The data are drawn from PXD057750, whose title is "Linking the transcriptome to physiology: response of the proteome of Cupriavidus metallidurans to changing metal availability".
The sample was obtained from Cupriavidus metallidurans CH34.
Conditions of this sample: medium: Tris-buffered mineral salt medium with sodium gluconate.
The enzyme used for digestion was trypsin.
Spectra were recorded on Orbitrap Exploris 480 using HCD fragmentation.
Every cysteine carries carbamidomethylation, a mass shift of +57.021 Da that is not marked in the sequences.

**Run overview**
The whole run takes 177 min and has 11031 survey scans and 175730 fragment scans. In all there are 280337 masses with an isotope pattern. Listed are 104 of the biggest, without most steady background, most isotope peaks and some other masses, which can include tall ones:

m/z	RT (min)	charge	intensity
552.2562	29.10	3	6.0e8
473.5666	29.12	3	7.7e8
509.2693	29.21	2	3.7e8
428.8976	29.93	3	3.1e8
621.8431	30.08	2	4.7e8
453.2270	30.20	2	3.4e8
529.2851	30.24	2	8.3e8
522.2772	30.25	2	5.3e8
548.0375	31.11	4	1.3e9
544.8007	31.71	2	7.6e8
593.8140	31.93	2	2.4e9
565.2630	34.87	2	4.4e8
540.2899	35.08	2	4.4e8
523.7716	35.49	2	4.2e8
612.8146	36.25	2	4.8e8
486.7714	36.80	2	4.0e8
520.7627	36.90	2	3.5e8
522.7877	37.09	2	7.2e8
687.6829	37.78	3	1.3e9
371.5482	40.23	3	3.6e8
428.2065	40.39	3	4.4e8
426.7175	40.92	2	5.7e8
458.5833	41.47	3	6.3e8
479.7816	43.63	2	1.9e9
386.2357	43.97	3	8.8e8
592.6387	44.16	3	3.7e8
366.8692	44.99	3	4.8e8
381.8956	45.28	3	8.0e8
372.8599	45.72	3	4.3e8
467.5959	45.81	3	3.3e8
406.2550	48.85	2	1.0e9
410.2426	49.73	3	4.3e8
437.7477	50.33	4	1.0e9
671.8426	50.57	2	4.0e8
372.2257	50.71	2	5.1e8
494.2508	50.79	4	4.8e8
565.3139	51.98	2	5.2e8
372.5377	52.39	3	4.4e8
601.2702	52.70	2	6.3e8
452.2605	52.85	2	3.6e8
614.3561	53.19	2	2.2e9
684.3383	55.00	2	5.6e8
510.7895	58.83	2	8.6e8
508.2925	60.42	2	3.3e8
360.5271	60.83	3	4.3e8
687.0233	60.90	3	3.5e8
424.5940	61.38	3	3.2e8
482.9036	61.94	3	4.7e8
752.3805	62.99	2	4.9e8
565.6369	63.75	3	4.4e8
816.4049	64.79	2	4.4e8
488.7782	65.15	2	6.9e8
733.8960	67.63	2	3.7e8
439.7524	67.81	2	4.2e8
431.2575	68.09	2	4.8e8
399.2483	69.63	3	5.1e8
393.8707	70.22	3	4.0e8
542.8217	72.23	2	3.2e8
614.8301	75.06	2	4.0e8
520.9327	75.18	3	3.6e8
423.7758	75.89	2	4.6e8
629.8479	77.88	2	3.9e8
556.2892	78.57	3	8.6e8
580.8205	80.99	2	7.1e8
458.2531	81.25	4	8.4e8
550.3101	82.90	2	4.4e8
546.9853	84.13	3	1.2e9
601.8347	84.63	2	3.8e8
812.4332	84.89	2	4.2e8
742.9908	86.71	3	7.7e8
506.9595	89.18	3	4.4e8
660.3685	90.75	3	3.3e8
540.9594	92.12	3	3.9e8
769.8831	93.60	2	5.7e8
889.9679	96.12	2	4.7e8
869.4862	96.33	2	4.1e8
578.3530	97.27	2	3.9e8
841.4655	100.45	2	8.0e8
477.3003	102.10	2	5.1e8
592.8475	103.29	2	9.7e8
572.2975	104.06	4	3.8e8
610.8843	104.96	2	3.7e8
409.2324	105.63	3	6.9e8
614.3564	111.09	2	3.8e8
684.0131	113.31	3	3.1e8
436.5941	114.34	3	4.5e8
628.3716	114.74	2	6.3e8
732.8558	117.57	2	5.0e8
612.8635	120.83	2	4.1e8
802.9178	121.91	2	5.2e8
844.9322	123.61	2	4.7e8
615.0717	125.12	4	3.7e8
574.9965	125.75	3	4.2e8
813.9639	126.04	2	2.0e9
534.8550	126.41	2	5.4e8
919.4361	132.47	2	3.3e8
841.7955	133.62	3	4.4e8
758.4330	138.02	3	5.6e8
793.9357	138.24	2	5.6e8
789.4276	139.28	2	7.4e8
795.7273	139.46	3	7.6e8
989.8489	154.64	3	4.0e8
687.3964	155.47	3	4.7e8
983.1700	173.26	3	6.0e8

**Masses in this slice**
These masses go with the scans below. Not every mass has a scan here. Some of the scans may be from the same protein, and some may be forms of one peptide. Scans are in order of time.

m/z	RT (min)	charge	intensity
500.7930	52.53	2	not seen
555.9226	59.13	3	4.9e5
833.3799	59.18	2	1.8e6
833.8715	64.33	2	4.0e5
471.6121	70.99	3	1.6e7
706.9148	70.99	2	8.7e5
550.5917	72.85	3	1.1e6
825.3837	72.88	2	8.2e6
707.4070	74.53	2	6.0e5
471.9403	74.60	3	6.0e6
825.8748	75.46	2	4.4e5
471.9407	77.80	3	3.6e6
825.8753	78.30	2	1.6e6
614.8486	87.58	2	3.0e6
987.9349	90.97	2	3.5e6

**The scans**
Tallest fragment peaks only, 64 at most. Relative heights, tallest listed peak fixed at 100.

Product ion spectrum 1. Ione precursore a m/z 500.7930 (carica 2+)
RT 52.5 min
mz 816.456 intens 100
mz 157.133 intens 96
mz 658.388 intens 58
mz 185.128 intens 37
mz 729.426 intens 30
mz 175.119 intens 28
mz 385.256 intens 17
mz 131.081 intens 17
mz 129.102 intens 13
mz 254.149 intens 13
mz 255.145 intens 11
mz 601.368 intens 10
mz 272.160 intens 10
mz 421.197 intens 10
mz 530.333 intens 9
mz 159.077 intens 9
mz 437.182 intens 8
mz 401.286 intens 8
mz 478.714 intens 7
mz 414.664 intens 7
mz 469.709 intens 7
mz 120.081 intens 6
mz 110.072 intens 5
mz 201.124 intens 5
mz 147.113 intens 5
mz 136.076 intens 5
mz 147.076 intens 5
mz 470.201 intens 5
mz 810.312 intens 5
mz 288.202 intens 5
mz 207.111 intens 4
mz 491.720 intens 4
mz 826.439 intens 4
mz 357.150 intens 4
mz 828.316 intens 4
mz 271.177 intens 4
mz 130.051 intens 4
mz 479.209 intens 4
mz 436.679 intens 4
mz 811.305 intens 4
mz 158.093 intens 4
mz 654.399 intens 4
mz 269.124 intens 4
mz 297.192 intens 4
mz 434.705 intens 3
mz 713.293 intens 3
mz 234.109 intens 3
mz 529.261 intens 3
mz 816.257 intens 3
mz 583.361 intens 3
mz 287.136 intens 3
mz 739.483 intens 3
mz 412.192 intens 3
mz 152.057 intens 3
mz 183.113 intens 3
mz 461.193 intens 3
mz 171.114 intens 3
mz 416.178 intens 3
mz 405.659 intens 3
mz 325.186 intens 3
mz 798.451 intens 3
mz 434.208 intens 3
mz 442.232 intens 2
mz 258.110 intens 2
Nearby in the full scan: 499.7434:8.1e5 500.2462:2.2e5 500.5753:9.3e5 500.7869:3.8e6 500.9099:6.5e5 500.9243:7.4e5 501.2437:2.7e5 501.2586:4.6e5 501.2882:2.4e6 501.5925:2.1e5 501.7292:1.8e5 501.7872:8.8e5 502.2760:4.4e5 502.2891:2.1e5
Matched peaks: {"175.119": "y1 +R", "288.202": "y2 +I", "401.286": "y3 +I", "530.333": "y4 +E", "601.368": "y5 +A", "658.388": "y6 +G", "729.426": "y7 +A", "816.456": "y8 +S", "185.128": "b2 +AL", "272.160": "b3 +S", "158.093": "y1-17", "271.177": "y2-17", "583.361": "y5-18", "798.451": "y8-18", "254.149": "b3-18", "325.186": "b4-18", "157.133": "a2", "131.081": "internal-SA-28", "159.077": "internal-SA", "183.113": "internal-LS-18", "201.124": "internal-LS", "258.110": "internal-GAE", "287.136": "internal-SAGA"}
Candidate sequences:
- ALSAGAEIIR, 99%
Protein: 5-methyltetrahydropteroyltriglutamate-homocysteine methyltransferase (metE, Q1LD42)

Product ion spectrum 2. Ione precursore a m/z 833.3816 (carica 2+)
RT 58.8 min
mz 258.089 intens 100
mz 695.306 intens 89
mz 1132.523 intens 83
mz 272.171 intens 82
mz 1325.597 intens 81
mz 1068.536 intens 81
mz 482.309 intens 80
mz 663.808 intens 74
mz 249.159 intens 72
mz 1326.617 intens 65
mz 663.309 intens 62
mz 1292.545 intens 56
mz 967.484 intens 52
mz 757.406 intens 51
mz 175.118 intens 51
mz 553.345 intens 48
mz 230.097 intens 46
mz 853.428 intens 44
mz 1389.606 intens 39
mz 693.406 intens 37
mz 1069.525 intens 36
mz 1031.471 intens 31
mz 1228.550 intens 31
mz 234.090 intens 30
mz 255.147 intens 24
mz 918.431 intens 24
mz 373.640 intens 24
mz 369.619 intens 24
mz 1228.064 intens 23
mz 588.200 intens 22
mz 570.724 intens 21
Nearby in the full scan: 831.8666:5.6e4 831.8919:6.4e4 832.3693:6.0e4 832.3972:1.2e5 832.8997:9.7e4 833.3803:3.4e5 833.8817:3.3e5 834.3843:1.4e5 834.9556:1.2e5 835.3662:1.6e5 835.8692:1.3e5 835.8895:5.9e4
Matched peaks: {"175.118": "y1 +R", "272.171": "y2 +P", "482.309": "y4 +PL", "553.345": "y5 +A", "757.406": "y7 +GM[+15.9949]", "1031.471": "y9 +NC", "1132.523": "y10 +T", "1292.545": "y11 +C", "1389.606": "y12 +P", "695.306": "y12^2", "255.147": "y2-17", "693.406": "y7-64", "853.428": "y8-64", "1228.550": "y11-64", "663.309": "y12-64^2", "249.159": "a2", "230.097": "internal-PC-28", "258.089": "internal-PC", "663.808": "y12-64^2 iso1"}
Candidate sequences:
- LYPCTNCGM[+15.9949]APLPR, 99%
Protein: 5-methyltetrahydropteroyltriglutamate-homocysteine methyltransferase (metE, Q1LD42)

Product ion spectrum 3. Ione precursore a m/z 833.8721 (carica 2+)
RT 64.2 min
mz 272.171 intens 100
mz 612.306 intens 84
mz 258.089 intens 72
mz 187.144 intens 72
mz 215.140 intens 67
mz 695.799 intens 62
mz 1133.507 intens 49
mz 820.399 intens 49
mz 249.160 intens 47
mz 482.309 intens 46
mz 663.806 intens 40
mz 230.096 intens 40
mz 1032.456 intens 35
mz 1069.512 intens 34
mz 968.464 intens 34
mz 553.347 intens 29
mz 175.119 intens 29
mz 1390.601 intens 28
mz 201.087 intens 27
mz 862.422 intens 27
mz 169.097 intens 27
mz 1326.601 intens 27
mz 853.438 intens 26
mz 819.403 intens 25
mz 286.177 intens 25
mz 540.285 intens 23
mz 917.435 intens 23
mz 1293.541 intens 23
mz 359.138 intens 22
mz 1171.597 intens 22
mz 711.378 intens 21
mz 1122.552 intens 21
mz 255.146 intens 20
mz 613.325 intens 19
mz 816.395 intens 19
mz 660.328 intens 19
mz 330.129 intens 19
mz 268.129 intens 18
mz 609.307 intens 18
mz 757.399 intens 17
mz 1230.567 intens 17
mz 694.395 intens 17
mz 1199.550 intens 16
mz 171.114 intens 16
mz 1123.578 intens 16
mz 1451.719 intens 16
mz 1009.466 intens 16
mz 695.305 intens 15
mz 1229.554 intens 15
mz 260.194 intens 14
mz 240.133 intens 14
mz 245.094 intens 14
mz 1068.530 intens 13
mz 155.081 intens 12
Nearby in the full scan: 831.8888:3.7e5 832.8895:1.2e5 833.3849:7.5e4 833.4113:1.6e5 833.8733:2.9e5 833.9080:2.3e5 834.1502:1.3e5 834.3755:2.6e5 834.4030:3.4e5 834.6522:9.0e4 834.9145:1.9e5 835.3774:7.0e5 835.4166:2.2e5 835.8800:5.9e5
Against scan 2, this peptide measures about 0.98 Da heavier. Recurring here: that scan's y1, y2, y4, y5 and y7. Moved by the same mass, divided by the ion's charge: that scan's y9 to 1032.456, y10 to 1133.507, y11 to 1293.541, y12 to 1390.601, y12^2 to 695.799.
Matched peaks: {"175.119": "y1 +R", "272.171": "y2 +P", "482.309": "y4 +PL", "553.347": "y5 +A", "757.399": "y7 +GM[+15.9949]", "917.435": "y8 +C", "1032.456": "y9 +N[+0.9840]", "1133.507": "y10 +T", "1293.541": "y11 +C", "1390.601": "y12 +P", "695.799": "y12^2", "255.146": "y2-17", "853.438": "y8-64", "968.464": "y9-64", "1069.512": "y10-64", "1326.601": "y12-64", "249.160": "a2", "359.138": "internal-PCT"}
Candidate sequences:
- LYPCTN[+0.9840]CGM[+15.9949]APLPR, 99%
Protein: 5-methyltetrahydropteroyltriglutamate-homocysteine methyltransferase (metE, Q1LD42)

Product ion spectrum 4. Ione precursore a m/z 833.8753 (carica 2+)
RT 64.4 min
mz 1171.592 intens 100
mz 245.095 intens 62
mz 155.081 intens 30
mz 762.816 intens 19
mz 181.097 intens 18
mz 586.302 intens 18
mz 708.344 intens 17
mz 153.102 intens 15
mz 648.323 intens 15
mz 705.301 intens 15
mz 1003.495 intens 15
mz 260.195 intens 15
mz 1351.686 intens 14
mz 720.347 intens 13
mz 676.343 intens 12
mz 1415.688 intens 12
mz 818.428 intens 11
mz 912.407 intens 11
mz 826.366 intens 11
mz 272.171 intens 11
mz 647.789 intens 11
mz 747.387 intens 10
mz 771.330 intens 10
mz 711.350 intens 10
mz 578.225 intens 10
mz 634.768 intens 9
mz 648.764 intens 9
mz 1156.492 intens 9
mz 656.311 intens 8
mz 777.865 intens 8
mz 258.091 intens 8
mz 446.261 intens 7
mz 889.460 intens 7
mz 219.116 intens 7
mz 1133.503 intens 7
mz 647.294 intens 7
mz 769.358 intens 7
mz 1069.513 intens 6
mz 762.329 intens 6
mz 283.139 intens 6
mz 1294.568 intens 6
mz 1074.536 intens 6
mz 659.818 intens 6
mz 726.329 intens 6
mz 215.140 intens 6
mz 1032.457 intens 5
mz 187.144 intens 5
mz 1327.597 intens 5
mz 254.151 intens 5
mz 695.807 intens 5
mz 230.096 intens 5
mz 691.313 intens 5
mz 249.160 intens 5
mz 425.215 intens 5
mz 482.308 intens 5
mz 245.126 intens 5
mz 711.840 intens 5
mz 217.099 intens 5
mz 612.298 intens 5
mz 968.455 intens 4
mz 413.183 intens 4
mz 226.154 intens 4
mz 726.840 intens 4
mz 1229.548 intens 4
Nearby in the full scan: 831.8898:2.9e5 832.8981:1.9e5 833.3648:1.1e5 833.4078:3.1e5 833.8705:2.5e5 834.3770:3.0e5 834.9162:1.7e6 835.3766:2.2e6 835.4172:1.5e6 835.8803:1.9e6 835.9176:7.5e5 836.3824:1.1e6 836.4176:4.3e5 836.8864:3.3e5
The same precursor as scan 3 and at about the same time. Shared peaks include scan 3's y2, y4, y9 and y10.
Matched peaks: {"272.171": "y2 +PR", "482.308": "y4 +PL", "1032.457": "y9", "1133.503": "y10 +T", "968.455": "y9-64", "1069.513": "y10-64", "249.160": "a2"}
Candidate sequences:
- LYPCTN[+0.9840]CGM[+15.9949]APLPR, 70%
Protein: 5-methyltetrahydropteroyltriglutamate-homocysteine methyltransferase (metE, Q1LD42), if the peptide is right

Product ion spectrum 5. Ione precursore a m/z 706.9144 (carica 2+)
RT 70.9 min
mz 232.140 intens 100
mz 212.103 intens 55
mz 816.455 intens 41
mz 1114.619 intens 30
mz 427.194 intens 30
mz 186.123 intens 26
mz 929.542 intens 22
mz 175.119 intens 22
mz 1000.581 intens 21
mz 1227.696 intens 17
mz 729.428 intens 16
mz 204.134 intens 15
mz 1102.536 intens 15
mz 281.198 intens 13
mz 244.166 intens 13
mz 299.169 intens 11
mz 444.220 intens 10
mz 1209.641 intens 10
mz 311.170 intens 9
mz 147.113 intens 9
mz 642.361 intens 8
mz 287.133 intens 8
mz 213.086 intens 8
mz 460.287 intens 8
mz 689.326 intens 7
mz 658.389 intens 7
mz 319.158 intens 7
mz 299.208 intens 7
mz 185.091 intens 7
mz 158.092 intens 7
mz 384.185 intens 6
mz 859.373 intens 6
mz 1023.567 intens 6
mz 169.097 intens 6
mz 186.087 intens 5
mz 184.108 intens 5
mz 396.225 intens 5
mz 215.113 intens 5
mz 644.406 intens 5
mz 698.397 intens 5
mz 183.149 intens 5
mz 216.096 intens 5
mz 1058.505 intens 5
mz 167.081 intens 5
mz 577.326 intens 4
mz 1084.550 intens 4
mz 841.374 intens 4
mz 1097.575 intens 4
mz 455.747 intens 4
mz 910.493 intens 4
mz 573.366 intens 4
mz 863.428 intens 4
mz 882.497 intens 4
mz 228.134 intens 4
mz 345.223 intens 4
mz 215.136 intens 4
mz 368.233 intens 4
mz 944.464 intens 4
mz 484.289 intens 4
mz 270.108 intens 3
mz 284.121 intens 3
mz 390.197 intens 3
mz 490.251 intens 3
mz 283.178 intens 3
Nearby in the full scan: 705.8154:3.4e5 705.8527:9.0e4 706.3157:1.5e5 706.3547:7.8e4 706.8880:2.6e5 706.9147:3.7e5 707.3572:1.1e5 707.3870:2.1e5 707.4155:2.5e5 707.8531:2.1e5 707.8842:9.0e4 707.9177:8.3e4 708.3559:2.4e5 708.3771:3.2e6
Compared with scan 1, this peptide measures about 412.24 Da heavier. Recurring here: that scan's y1, y6, y7 and y8.
Matched peaks: {"175.119": "y1 +R", "658.389": "y6", "729.428": "y7 +A", "816.455": "y8 +S", "929.542": "y9 +L", "1000.581": "y10 +A", "1114.619": "y11 +N", "1227.696": "y12 +L", "186.123": "b2 +GK", "299.208": "b3 +L", "484.289": "b5 +NA", "158.092": "y1-17", "169.097": "b2-17", "281.198": "b3-18", "396.225": "b4-17", "698.397": "prec-17^2", "216.096": "internal-SAG", "287.133": "internal-SAGA", "299.169": "internal-LNA"}
Candidate sequences:
- GKLNALSAGAEIIR, 99%
Protein: 5-methyltetrahydropteroyltriglutamate-homocysteine methyltransferase (metE, Q1LD42)

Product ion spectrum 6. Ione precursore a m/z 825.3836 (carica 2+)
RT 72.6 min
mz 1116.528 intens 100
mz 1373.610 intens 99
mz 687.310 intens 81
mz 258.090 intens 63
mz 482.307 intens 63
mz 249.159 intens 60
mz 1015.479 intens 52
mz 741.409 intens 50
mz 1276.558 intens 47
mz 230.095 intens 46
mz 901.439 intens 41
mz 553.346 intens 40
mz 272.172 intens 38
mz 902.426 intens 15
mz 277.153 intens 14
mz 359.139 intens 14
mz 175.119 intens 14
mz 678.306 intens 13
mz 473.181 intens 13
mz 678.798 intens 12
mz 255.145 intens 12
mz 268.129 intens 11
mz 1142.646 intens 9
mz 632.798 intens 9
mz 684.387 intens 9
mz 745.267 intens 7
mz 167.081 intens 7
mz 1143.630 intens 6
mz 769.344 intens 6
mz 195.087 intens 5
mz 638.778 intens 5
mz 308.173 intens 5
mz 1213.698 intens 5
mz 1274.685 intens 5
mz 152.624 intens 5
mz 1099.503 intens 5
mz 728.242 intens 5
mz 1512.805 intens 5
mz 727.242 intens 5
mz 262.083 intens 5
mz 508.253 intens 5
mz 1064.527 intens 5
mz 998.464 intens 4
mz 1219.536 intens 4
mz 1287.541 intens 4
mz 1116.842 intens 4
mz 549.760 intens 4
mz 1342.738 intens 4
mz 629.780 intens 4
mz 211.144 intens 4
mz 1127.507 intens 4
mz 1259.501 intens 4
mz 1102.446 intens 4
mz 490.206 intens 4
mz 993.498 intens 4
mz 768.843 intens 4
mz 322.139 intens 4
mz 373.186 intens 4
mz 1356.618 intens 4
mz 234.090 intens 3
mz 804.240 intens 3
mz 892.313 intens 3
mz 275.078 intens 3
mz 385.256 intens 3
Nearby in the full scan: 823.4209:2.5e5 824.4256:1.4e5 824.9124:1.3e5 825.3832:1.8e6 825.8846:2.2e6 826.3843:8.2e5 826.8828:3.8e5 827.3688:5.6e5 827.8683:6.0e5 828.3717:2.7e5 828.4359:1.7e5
Against scan 2, this peptide measures about 16.00 Da lighter. Recurring here: scan 2's y1, y2, y4 and y5. Shifted by that mass: that scan's y7 to 741.409, y9 to 1015.479, y10 to 1116.528, y11 to 1276.558, y12 to 1373.610.
Matched peaks: {"175.119": "y1 +R", "272.172": "y2 +P", "385.256": "y3 +L", "482.307": "y4 +P", "553.346": "y5 +A", "684.387": "y6 +M", "741.409": "y7 +G", "901.439": "y8 +C", "1015.479": "y9 +N", "1116.528": "y10 +T", "1276.558": "y11 +C", "638.778": "y11^2", "1373.610": "y12 +P", "687.310": "y12^2", "768.843": "y13^2 +Y", "277.153": "b2 +LY", "255.145": "y2-17", "1099.503": "y10-17", "549.760": "y10-18^2", "629.780": "y11-18^2", "678.306": "y12-18^2", "678.798": "y12-17^2", "249.159": "a2", "211.144": "internal-PL", "230.095": "internal-PC-28", "258.090": "internal-PC", "359.139": "internal-PCT", "473.181": "internal-PCTN", "769.344": "y13^2 iso1"}
Candidate sequences:
- LYPCTNCGMAPLPR, 99%
Protein: 5-methyltetrahydropteroyltriglutamate-homocysteine methyltransferase (metE, Q1LD42)

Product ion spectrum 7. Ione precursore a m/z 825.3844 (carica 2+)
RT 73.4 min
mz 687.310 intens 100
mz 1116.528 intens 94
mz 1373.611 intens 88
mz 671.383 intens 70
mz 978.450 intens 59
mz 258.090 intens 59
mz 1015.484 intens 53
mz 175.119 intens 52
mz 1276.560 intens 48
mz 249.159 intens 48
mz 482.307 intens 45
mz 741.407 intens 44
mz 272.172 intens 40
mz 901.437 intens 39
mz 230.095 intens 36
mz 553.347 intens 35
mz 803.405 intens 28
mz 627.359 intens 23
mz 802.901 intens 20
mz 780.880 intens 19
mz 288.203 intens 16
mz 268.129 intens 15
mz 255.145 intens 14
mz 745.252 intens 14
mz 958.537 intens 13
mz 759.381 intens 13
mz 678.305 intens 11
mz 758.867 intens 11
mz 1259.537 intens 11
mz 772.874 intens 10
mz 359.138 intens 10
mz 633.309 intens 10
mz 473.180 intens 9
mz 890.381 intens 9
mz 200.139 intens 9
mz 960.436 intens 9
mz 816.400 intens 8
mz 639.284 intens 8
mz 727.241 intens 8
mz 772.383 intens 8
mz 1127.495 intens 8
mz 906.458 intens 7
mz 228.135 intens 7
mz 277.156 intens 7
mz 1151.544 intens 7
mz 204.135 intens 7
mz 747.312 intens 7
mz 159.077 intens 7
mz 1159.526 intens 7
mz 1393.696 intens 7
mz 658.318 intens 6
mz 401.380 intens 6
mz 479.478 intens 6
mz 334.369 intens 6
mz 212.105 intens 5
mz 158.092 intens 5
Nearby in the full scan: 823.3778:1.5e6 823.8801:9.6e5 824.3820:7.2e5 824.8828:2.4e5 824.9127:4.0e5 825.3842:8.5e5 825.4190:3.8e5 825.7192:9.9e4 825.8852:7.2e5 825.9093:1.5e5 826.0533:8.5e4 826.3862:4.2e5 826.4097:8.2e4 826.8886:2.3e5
The same precursor as scan 6. Recurring here: scan 6's y5, y7, y8, y9, y10, y11, y12 and y12^2.
Matched peaks: {"175.119": "y1 +R", "272.172": "y2 +P", "482.307": "y4 +PL", "553.347": "y5 +A", "741.407": "y7 +GM", "901.437": "y8 +C", "1015.484": "y9 +N", "1116.528": "y10 +T", "1276.560": "y11 +C", "1373.611": "y12 +P", "687.310": "y12^2", "277.156": "b2 +LY", "158.092": "y1-17", "255.145": "y2-17", "1259.537": "y11-17", "678.305": "y12-18^2", "249.159": "a2", "230.095": "internal-PC-28", "258.090": "internal-PC", "359.138": "internal-PCT", "473.180": "internal-PCTN"}
Candidate sequences:
- LYPCTNCGMAPLPR, 99%
Protein: 5-methyltetrahydropteroyltriglutamate-homocysteine methyltransferase (metE, Q1LD42)

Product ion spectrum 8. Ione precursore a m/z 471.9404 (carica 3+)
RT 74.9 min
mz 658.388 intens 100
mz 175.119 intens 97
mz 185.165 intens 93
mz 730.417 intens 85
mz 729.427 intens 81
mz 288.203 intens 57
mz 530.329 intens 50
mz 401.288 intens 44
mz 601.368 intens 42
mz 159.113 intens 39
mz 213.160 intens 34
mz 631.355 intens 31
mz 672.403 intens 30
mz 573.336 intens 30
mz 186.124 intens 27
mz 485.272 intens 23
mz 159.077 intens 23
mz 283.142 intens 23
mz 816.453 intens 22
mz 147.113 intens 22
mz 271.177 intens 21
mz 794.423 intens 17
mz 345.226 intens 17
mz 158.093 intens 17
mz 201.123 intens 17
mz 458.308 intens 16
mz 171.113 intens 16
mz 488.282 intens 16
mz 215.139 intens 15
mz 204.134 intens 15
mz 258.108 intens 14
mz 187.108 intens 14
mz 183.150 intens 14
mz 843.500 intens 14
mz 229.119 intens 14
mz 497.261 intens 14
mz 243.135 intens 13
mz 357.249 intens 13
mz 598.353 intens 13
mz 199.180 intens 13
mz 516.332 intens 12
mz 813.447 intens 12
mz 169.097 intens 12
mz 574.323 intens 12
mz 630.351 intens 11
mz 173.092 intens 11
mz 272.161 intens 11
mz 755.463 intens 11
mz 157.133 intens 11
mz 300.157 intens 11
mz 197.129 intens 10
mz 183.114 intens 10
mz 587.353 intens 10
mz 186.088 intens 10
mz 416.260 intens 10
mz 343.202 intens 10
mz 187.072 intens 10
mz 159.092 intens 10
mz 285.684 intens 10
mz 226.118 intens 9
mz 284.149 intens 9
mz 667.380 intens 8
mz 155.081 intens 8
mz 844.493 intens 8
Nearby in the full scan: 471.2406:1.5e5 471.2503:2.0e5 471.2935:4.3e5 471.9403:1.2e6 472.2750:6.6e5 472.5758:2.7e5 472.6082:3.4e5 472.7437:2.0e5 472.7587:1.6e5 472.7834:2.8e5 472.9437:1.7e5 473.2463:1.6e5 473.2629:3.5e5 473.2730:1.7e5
Compared with scan 5, this peptide measures about 0.99 Da heavier. Recurring here: that scan's b2, y1, y6, y7 and y8. Moved by the same mass: that scan's b5 to 485.272.
Matched peaks: {"175.119": "y1 +R", "288.203": "y2 +I", "401.288": "y3 +I", "530.329": "y4 +E", "601.368": "y5 +A", "658.388": "y6 +G", "729.427": "y7 +A", "816.453": "y8 +S", "186.124": "b2 +GK", "485.272": "b5 +LN[+0.9840]A", "598.353": "b6 +L", "343.202": "b7^2 +S", "813.447": "b9 +AG", "158.093": "y1-17", "271.177": "y2-17", "169.097": "b2-17", "667.380": "b7-18", "159.077": "internal-SA", "183.114": "internal-LS-18", "187.072": "internal-N[+0.9840]A", "201.123": "internal-LS", "215.139": "internal-EI-28", "229.119": "internal-LN[+0.9840]", "243.135": "internal-EI", "258.108": "internal-GAE", "272.161": "internal-ALS", "300.157": "internal-LN[+0.9840]A"}
Candidate sequences:
- GKLN[+0.9840]ALSAGAEIIR, 95%
Protein: 5-methyltetrahydropteroyltriglutamate-homocysteine methyltransferase (metE, Q1LD42)

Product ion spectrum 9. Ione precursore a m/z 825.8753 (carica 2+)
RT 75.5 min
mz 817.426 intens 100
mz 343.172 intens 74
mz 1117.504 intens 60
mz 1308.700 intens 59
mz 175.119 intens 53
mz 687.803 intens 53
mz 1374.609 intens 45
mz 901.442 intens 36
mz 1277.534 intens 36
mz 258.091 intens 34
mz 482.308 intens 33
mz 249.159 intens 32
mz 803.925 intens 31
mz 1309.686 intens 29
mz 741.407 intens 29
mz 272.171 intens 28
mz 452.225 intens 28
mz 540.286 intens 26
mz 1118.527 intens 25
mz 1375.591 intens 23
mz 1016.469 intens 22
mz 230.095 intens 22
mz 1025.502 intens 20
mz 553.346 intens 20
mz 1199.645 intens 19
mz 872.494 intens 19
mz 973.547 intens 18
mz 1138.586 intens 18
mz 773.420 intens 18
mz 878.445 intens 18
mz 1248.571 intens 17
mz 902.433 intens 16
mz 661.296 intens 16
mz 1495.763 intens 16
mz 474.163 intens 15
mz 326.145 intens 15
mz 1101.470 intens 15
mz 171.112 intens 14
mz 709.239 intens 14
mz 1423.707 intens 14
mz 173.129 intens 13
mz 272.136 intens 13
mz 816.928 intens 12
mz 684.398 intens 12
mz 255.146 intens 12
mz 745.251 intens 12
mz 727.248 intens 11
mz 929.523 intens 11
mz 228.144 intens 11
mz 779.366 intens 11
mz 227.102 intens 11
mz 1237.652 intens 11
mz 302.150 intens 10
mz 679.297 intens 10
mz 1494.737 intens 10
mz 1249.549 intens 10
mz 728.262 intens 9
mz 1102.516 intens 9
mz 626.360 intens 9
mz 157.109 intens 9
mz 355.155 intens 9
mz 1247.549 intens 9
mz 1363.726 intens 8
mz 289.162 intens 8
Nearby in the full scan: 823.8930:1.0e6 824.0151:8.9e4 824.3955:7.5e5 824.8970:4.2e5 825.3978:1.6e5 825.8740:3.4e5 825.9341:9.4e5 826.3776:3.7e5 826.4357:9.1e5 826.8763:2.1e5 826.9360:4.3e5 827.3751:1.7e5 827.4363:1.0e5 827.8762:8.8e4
Relative to scan 7, the neutral mass is about 0.98 Da heavier. Recurring here: that scan's y1, y2, y4, y5, y7 and y8. Moved by the same mass, divided by the ion's charge: scan 7's y9 to 1016.469, y10 to 1117.504, y11 to 1277.534, y12 to 1374.609, y12^2 to 687.803.
Matched peaks: {"175.119": "y1 +R", "272.171": "y2 +P", "482.308": "y4 +PL", "553.346": "y5 +A", "684.398": "y6 +M", "741.407": "y7 +G", "901.442": "y8 +C", "1016.469": "y9 +N[+0.9840]", "1117.504": "y10 +T", "1277.534": "y11 +C", "1374.609": "y12 +P", "687.803": "y12^2", "157.109": "y1-18", "255.146": "y2-17", "679.297": "y12-17^2", "249.159": "a2", "474.163": "internal-PCTN[+0.9840]"}
Candidate sequences:
- LYPCTN[+0.9840]CGMAPLPR, 99%
Protein: 5-methyltetrahydropteroyltriglutamate-homocysteine methyltransferase (metE, Q1LD42)

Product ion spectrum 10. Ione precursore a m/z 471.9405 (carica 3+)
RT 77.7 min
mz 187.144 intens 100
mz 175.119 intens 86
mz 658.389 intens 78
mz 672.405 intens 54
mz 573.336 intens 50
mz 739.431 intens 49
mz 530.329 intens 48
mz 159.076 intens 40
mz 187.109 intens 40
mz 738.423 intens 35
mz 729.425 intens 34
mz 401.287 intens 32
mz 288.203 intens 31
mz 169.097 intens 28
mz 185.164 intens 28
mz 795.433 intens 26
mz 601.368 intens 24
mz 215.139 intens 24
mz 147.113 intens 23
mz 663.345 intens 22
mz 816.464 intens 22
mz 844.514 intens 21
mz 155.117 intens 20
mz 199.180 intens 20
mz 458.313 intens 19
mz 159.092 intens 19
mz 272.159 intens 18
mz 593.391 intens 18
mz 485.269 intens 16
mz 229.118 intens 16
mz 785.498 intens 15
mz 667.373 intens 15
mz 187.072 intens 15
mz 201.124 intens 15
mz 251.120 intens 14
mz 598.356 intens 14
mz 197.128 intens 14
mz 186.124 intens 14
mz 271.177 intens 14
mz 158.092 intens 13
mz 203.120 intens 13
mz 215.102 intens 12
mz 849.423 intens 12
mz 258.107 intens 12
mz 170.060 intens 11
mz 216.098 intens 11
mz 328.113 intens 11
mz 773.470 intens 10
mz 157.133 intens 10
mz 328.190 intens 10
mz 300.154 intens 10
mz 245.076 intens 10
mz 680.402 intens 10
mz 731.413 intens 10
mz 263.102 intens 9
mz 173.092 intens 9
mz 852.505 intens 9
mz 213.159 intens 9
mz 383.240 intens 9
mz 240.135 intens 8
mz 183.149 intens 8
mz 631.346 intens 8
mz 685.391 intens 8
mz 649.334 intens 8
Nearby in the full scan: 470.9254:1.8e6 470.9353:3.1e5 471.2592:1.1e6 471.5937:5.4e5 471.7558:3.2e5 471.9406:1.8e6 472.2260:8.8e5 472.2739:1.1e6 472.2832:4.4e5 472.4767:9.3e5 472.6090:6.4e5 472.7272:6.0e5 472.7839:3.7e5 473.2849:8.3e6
Same precursor as scan 8, but 3 min later. Recurring here: scan 8's y1, y2, y3, y4, y5, y6, y7 and y8.
Matched peaks: {"175.119": "y1 +R", "288.203": "y2 +I", "401.287": "y3 +I", "530.329": "y4 +E", "601.368": "y5 +A", "658.389": "y6 +G", "729.425": "y7 +A", "816.464": "y8 +S", "186.124": "b2 +GK", "485.269": "b5 +LN[+0.9840]A", "598.356": "b6 +L", "685.391": "b7 +S", "158.092": "y1-17", "271.177": "y2-17", "169.097": "b2-17", "667.373": "b7-18", "795.433": "b9-18", "216.098": "internal-SAG", "258.107": "internal-GAE", "272.159": "internal-ALS", "300.154": "internal-LN[+0.9840]A"}
Candidate sequences:
- GKLN[+0.9840]ALSAGAEIIR, 95%
Protein: 5-methyltetrahydropteroyltriglutamate-homocysteine methyltransferase (metE, Q1LD42)

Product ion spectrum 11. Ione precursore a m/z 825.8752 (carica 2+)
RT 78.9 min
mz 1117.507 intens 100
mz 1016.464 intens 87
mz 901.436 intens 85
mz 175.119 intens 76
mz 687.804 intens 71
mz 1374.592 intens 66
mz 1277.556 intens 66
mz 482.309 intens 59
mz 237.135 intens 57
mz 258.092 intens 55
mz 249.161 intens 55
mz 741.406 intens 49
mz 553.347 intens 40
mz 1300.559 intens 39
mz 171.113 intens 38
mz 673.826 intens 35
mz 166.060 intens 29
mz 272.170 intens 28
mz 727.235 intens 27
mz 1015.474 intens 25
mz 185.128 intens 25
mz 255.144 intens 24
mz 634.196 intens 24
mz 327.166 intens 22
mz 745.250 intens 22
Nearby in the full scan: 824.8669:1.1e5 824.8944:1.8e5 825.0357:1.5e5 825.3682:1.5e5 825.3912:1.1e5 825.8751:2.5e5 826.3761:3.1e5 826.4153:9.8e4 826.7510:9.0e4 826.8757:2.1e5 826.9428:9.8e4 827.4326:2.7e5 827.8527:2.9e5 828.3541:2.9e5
Same precursor as scan 9, but 3 min later. Shared peaks include that scan's y5, y7, y8, y9, y10, y11, y12 and y12^2.
Matched peaks: {"175.119": "y1 +R", "272.170": "y2 +P", "482.309": "y4 +PL", "553.347": "y5 +A", "741.406": "y7 +GM", "901.436": "y8 +C", "1016.464": "y9 +N[+0.9840]", "1117.507": "y10 +T", "1277.556": "y11 +C", "1374.592": "y12 +P", "687.804": "y12^2", "255.144": "y2-17", "249.161": "a2", "258.092": "internal-PC", "634.196": "internal-PCTN[+0.9840]C"}
Candidate sequences:
- LYPCTN[+0.9840]CGMAPLPR, 98%
Protein: 5-methyltetrahydropteroyltriglutamate-homocysteine methyltransferase (metE, Q1LD42)

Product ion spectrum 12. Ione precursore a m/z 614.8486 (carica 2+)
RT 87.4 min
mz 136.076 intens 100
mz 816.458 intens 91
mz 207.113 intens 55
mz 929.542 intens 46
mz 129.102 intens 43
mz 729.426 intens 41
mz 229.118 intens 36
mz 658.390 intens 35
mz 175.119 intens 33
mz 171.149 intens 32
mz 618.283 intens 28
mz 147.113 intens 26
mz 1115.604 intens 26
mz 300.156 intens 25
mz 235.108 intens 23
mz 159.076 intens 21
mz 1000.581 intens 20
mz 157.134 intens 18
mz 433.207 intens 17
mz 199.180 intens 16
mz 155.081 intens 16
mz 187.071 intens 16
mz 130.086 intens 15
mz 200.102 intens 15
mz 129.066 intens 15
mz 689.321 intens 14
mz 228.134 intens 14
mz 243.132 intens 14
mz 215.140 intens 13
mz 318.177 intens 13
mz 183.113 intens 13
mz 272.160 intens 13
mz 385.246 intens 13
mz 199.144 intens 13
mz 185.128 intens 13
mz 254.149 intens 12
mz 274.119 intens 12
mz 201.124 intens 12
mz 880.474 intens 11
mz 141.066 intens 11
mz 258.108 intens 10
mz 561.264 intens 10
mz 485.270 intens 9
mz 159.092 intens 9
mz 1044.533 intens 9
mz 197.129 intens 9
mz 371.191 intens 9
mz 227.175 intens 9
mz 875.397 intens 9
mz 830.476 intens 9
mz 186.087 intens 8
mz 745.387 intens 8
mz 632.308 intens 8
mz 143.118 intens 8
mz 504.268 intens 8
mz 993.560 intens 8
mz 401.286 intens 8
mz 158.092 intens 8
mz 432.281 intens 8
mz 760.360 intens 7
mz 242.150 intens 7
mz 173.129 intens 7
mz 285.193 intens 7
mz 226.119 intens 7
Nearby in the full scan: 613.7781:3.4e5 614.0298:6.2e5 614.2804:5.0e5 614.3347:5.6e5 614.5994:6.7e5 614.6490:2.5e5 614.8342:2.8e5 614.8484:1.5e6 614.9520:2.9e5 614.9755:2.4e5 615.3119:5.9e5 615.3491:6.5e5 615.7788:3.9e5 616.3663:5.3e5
Relative to scan 8, this peptide measures about 185.12 Da lighter. Recurring here: scan 8's y1, y3, y6, y7 and y8. Shifted by that mass: scan 8's b5 to 300.156 (b3 here).
Matched peaks: {"175.119": "y1 +R", "401.286": "y3 +II", "658.390": "y6 +GAE", "729.426": "y7 +A", "816.458": "y8 +S", "929.542": "y9 +L", "1000.581": "y10 +A", "1115.604": "y11 +N[+0.9840]", "229.118": "b2 +LN[+0.9840]", "300.156": "b3 +A", "158.092": "y1-17", "201.124": "a2", "272.160": "a3", "200.102": "internal-AGA", "258.108": "internal-GAE", "371.191": "internal-GAEI"}
Candidate sequences:
- LN[+0.9840]ALSAGAEIIR, 99%
Protein: 5-methyltetrahydropteroyltriglutamate-homocysteine methyltransferase (metE, Q1LD42)

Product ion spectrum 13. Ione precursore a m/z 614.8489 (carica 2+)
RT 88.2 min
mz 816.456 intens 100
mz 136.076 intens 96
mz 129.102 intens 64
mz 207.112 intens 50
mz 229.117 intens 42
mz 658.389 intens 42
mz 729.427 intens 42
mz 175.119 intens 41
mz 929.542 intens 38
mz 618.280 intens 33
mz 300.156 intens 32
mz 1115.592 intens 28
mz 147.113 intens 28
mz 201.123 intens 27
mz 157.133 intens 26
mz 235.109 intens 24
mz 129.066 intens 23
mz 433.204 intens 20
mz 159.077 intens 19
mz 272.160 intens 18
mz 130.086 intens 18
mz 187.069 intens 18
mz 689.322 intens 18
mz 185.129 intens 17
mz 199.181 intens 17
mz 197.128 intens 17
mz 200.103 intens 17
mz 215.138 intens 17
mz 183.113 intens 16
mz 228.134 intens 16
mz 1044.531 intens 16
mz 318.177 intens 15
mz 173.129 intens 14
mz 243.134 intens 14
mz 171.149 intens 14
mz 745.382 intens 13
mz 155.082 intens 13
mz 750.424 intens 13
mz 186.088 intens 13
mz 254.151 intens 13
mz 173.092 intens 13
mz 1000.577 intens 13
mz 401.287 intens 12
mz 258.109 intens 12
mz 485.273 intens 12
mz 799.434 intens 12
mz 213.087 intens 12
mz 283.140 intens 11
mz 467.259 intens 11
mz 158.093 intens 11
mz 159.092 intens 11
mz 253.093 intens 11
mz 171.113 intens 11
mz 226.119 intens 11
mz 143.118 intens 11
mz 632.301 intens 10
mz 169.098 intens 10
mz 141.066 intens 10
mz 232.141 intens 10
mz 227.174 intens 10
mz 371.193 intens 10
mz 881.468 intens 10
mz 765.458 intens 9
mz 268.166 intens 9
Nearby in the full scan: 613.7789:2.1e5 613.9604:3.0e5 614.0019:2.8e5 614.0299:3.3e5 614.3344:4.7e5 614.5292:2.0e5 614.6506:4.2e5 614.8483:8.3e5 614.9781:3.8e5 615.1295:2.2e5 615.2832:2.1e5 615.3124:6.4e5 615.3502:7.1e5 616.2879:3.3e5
The same precursor as scan 12. Recurring here: that scan's b3, y1, y3, y6, y7, y8, y9 and y10.
Matched peaks: {"175.119": "y1 +R", "401.287": "y3 +II", "658.389": "y6 +GAE", "729.427": "y7 +A", "816.456": "y8 +S", "929.542": "y9 +L", "1000.577": "y10 +A", "229.117": "b2 +LN[+0.9840]", "300.156": "b3 +A", "158.093": "y1-17", "799.434": "y8-17", "201.123": "a2", "272.160": "a3", "200.103": "internal-AGA", "258.109": "internal-GAE", "371.193": "internal-GAEI"}
Candidate sequences:
- LN[+0.9840]ALSAGAEIIR, 98%
Protein: 5-methyltetrahydropteroyltriglutamate-homocysteine methyltransferase (metE, Q1LD42)

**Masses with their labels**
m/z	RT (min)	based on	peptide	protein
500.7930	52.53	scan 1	ALSAGAEIIR	metE
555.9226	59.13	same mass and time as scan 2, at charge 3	LYPCTNCGM[+15.9949]APLPR	metE
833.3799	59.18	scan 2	LYPCTNCGM[+15.9949]APLPR	metE
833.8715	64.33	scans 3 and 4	LYPCTN[+0.9840]CGM[+15.9949]APLPR	metE
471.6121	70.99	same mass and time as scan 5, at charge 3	GKLNALSAGAEIIR	metE
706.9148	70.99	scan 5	GKLNALSAGAEIIR	metE
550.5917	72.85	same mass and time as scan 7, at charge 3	LYPCTNCGMAPLPR	metE
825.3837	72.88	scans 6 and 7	LYPCTNCGMAPLPR	metE
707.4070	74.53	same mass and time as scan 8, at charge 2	GKLN[+0.9840]ALSAGAEIIR	metE
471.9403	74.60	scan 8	GKLN[+0.9840]ALSAGAEIIR	metE
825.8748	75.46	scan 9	LYPCTN[+0.9840]CGMAPLPR	metE
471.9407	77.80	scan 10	GKLN[+0.9840]ALSAGAEIIR	metE
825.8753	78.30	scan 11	LYPCTN[+0.9840]CGMAPLPR	metE
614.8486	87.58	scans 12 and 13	LN[+0.9840]ALSAGAEIIR	metE
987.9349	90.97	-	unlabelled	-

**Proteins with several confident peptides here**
- Scans 1, 2, 3, 5, 6, 7, 8, 9, 10, 11, 12 and 13: 4 peptides of 5-methyltetrahydropteroyltriglutamate-homocysteine methyltransferase (metE, Q1LD42). These scans cover residues 306-319 and 324-337 of its 342 residues. Scan 4 may belong here too.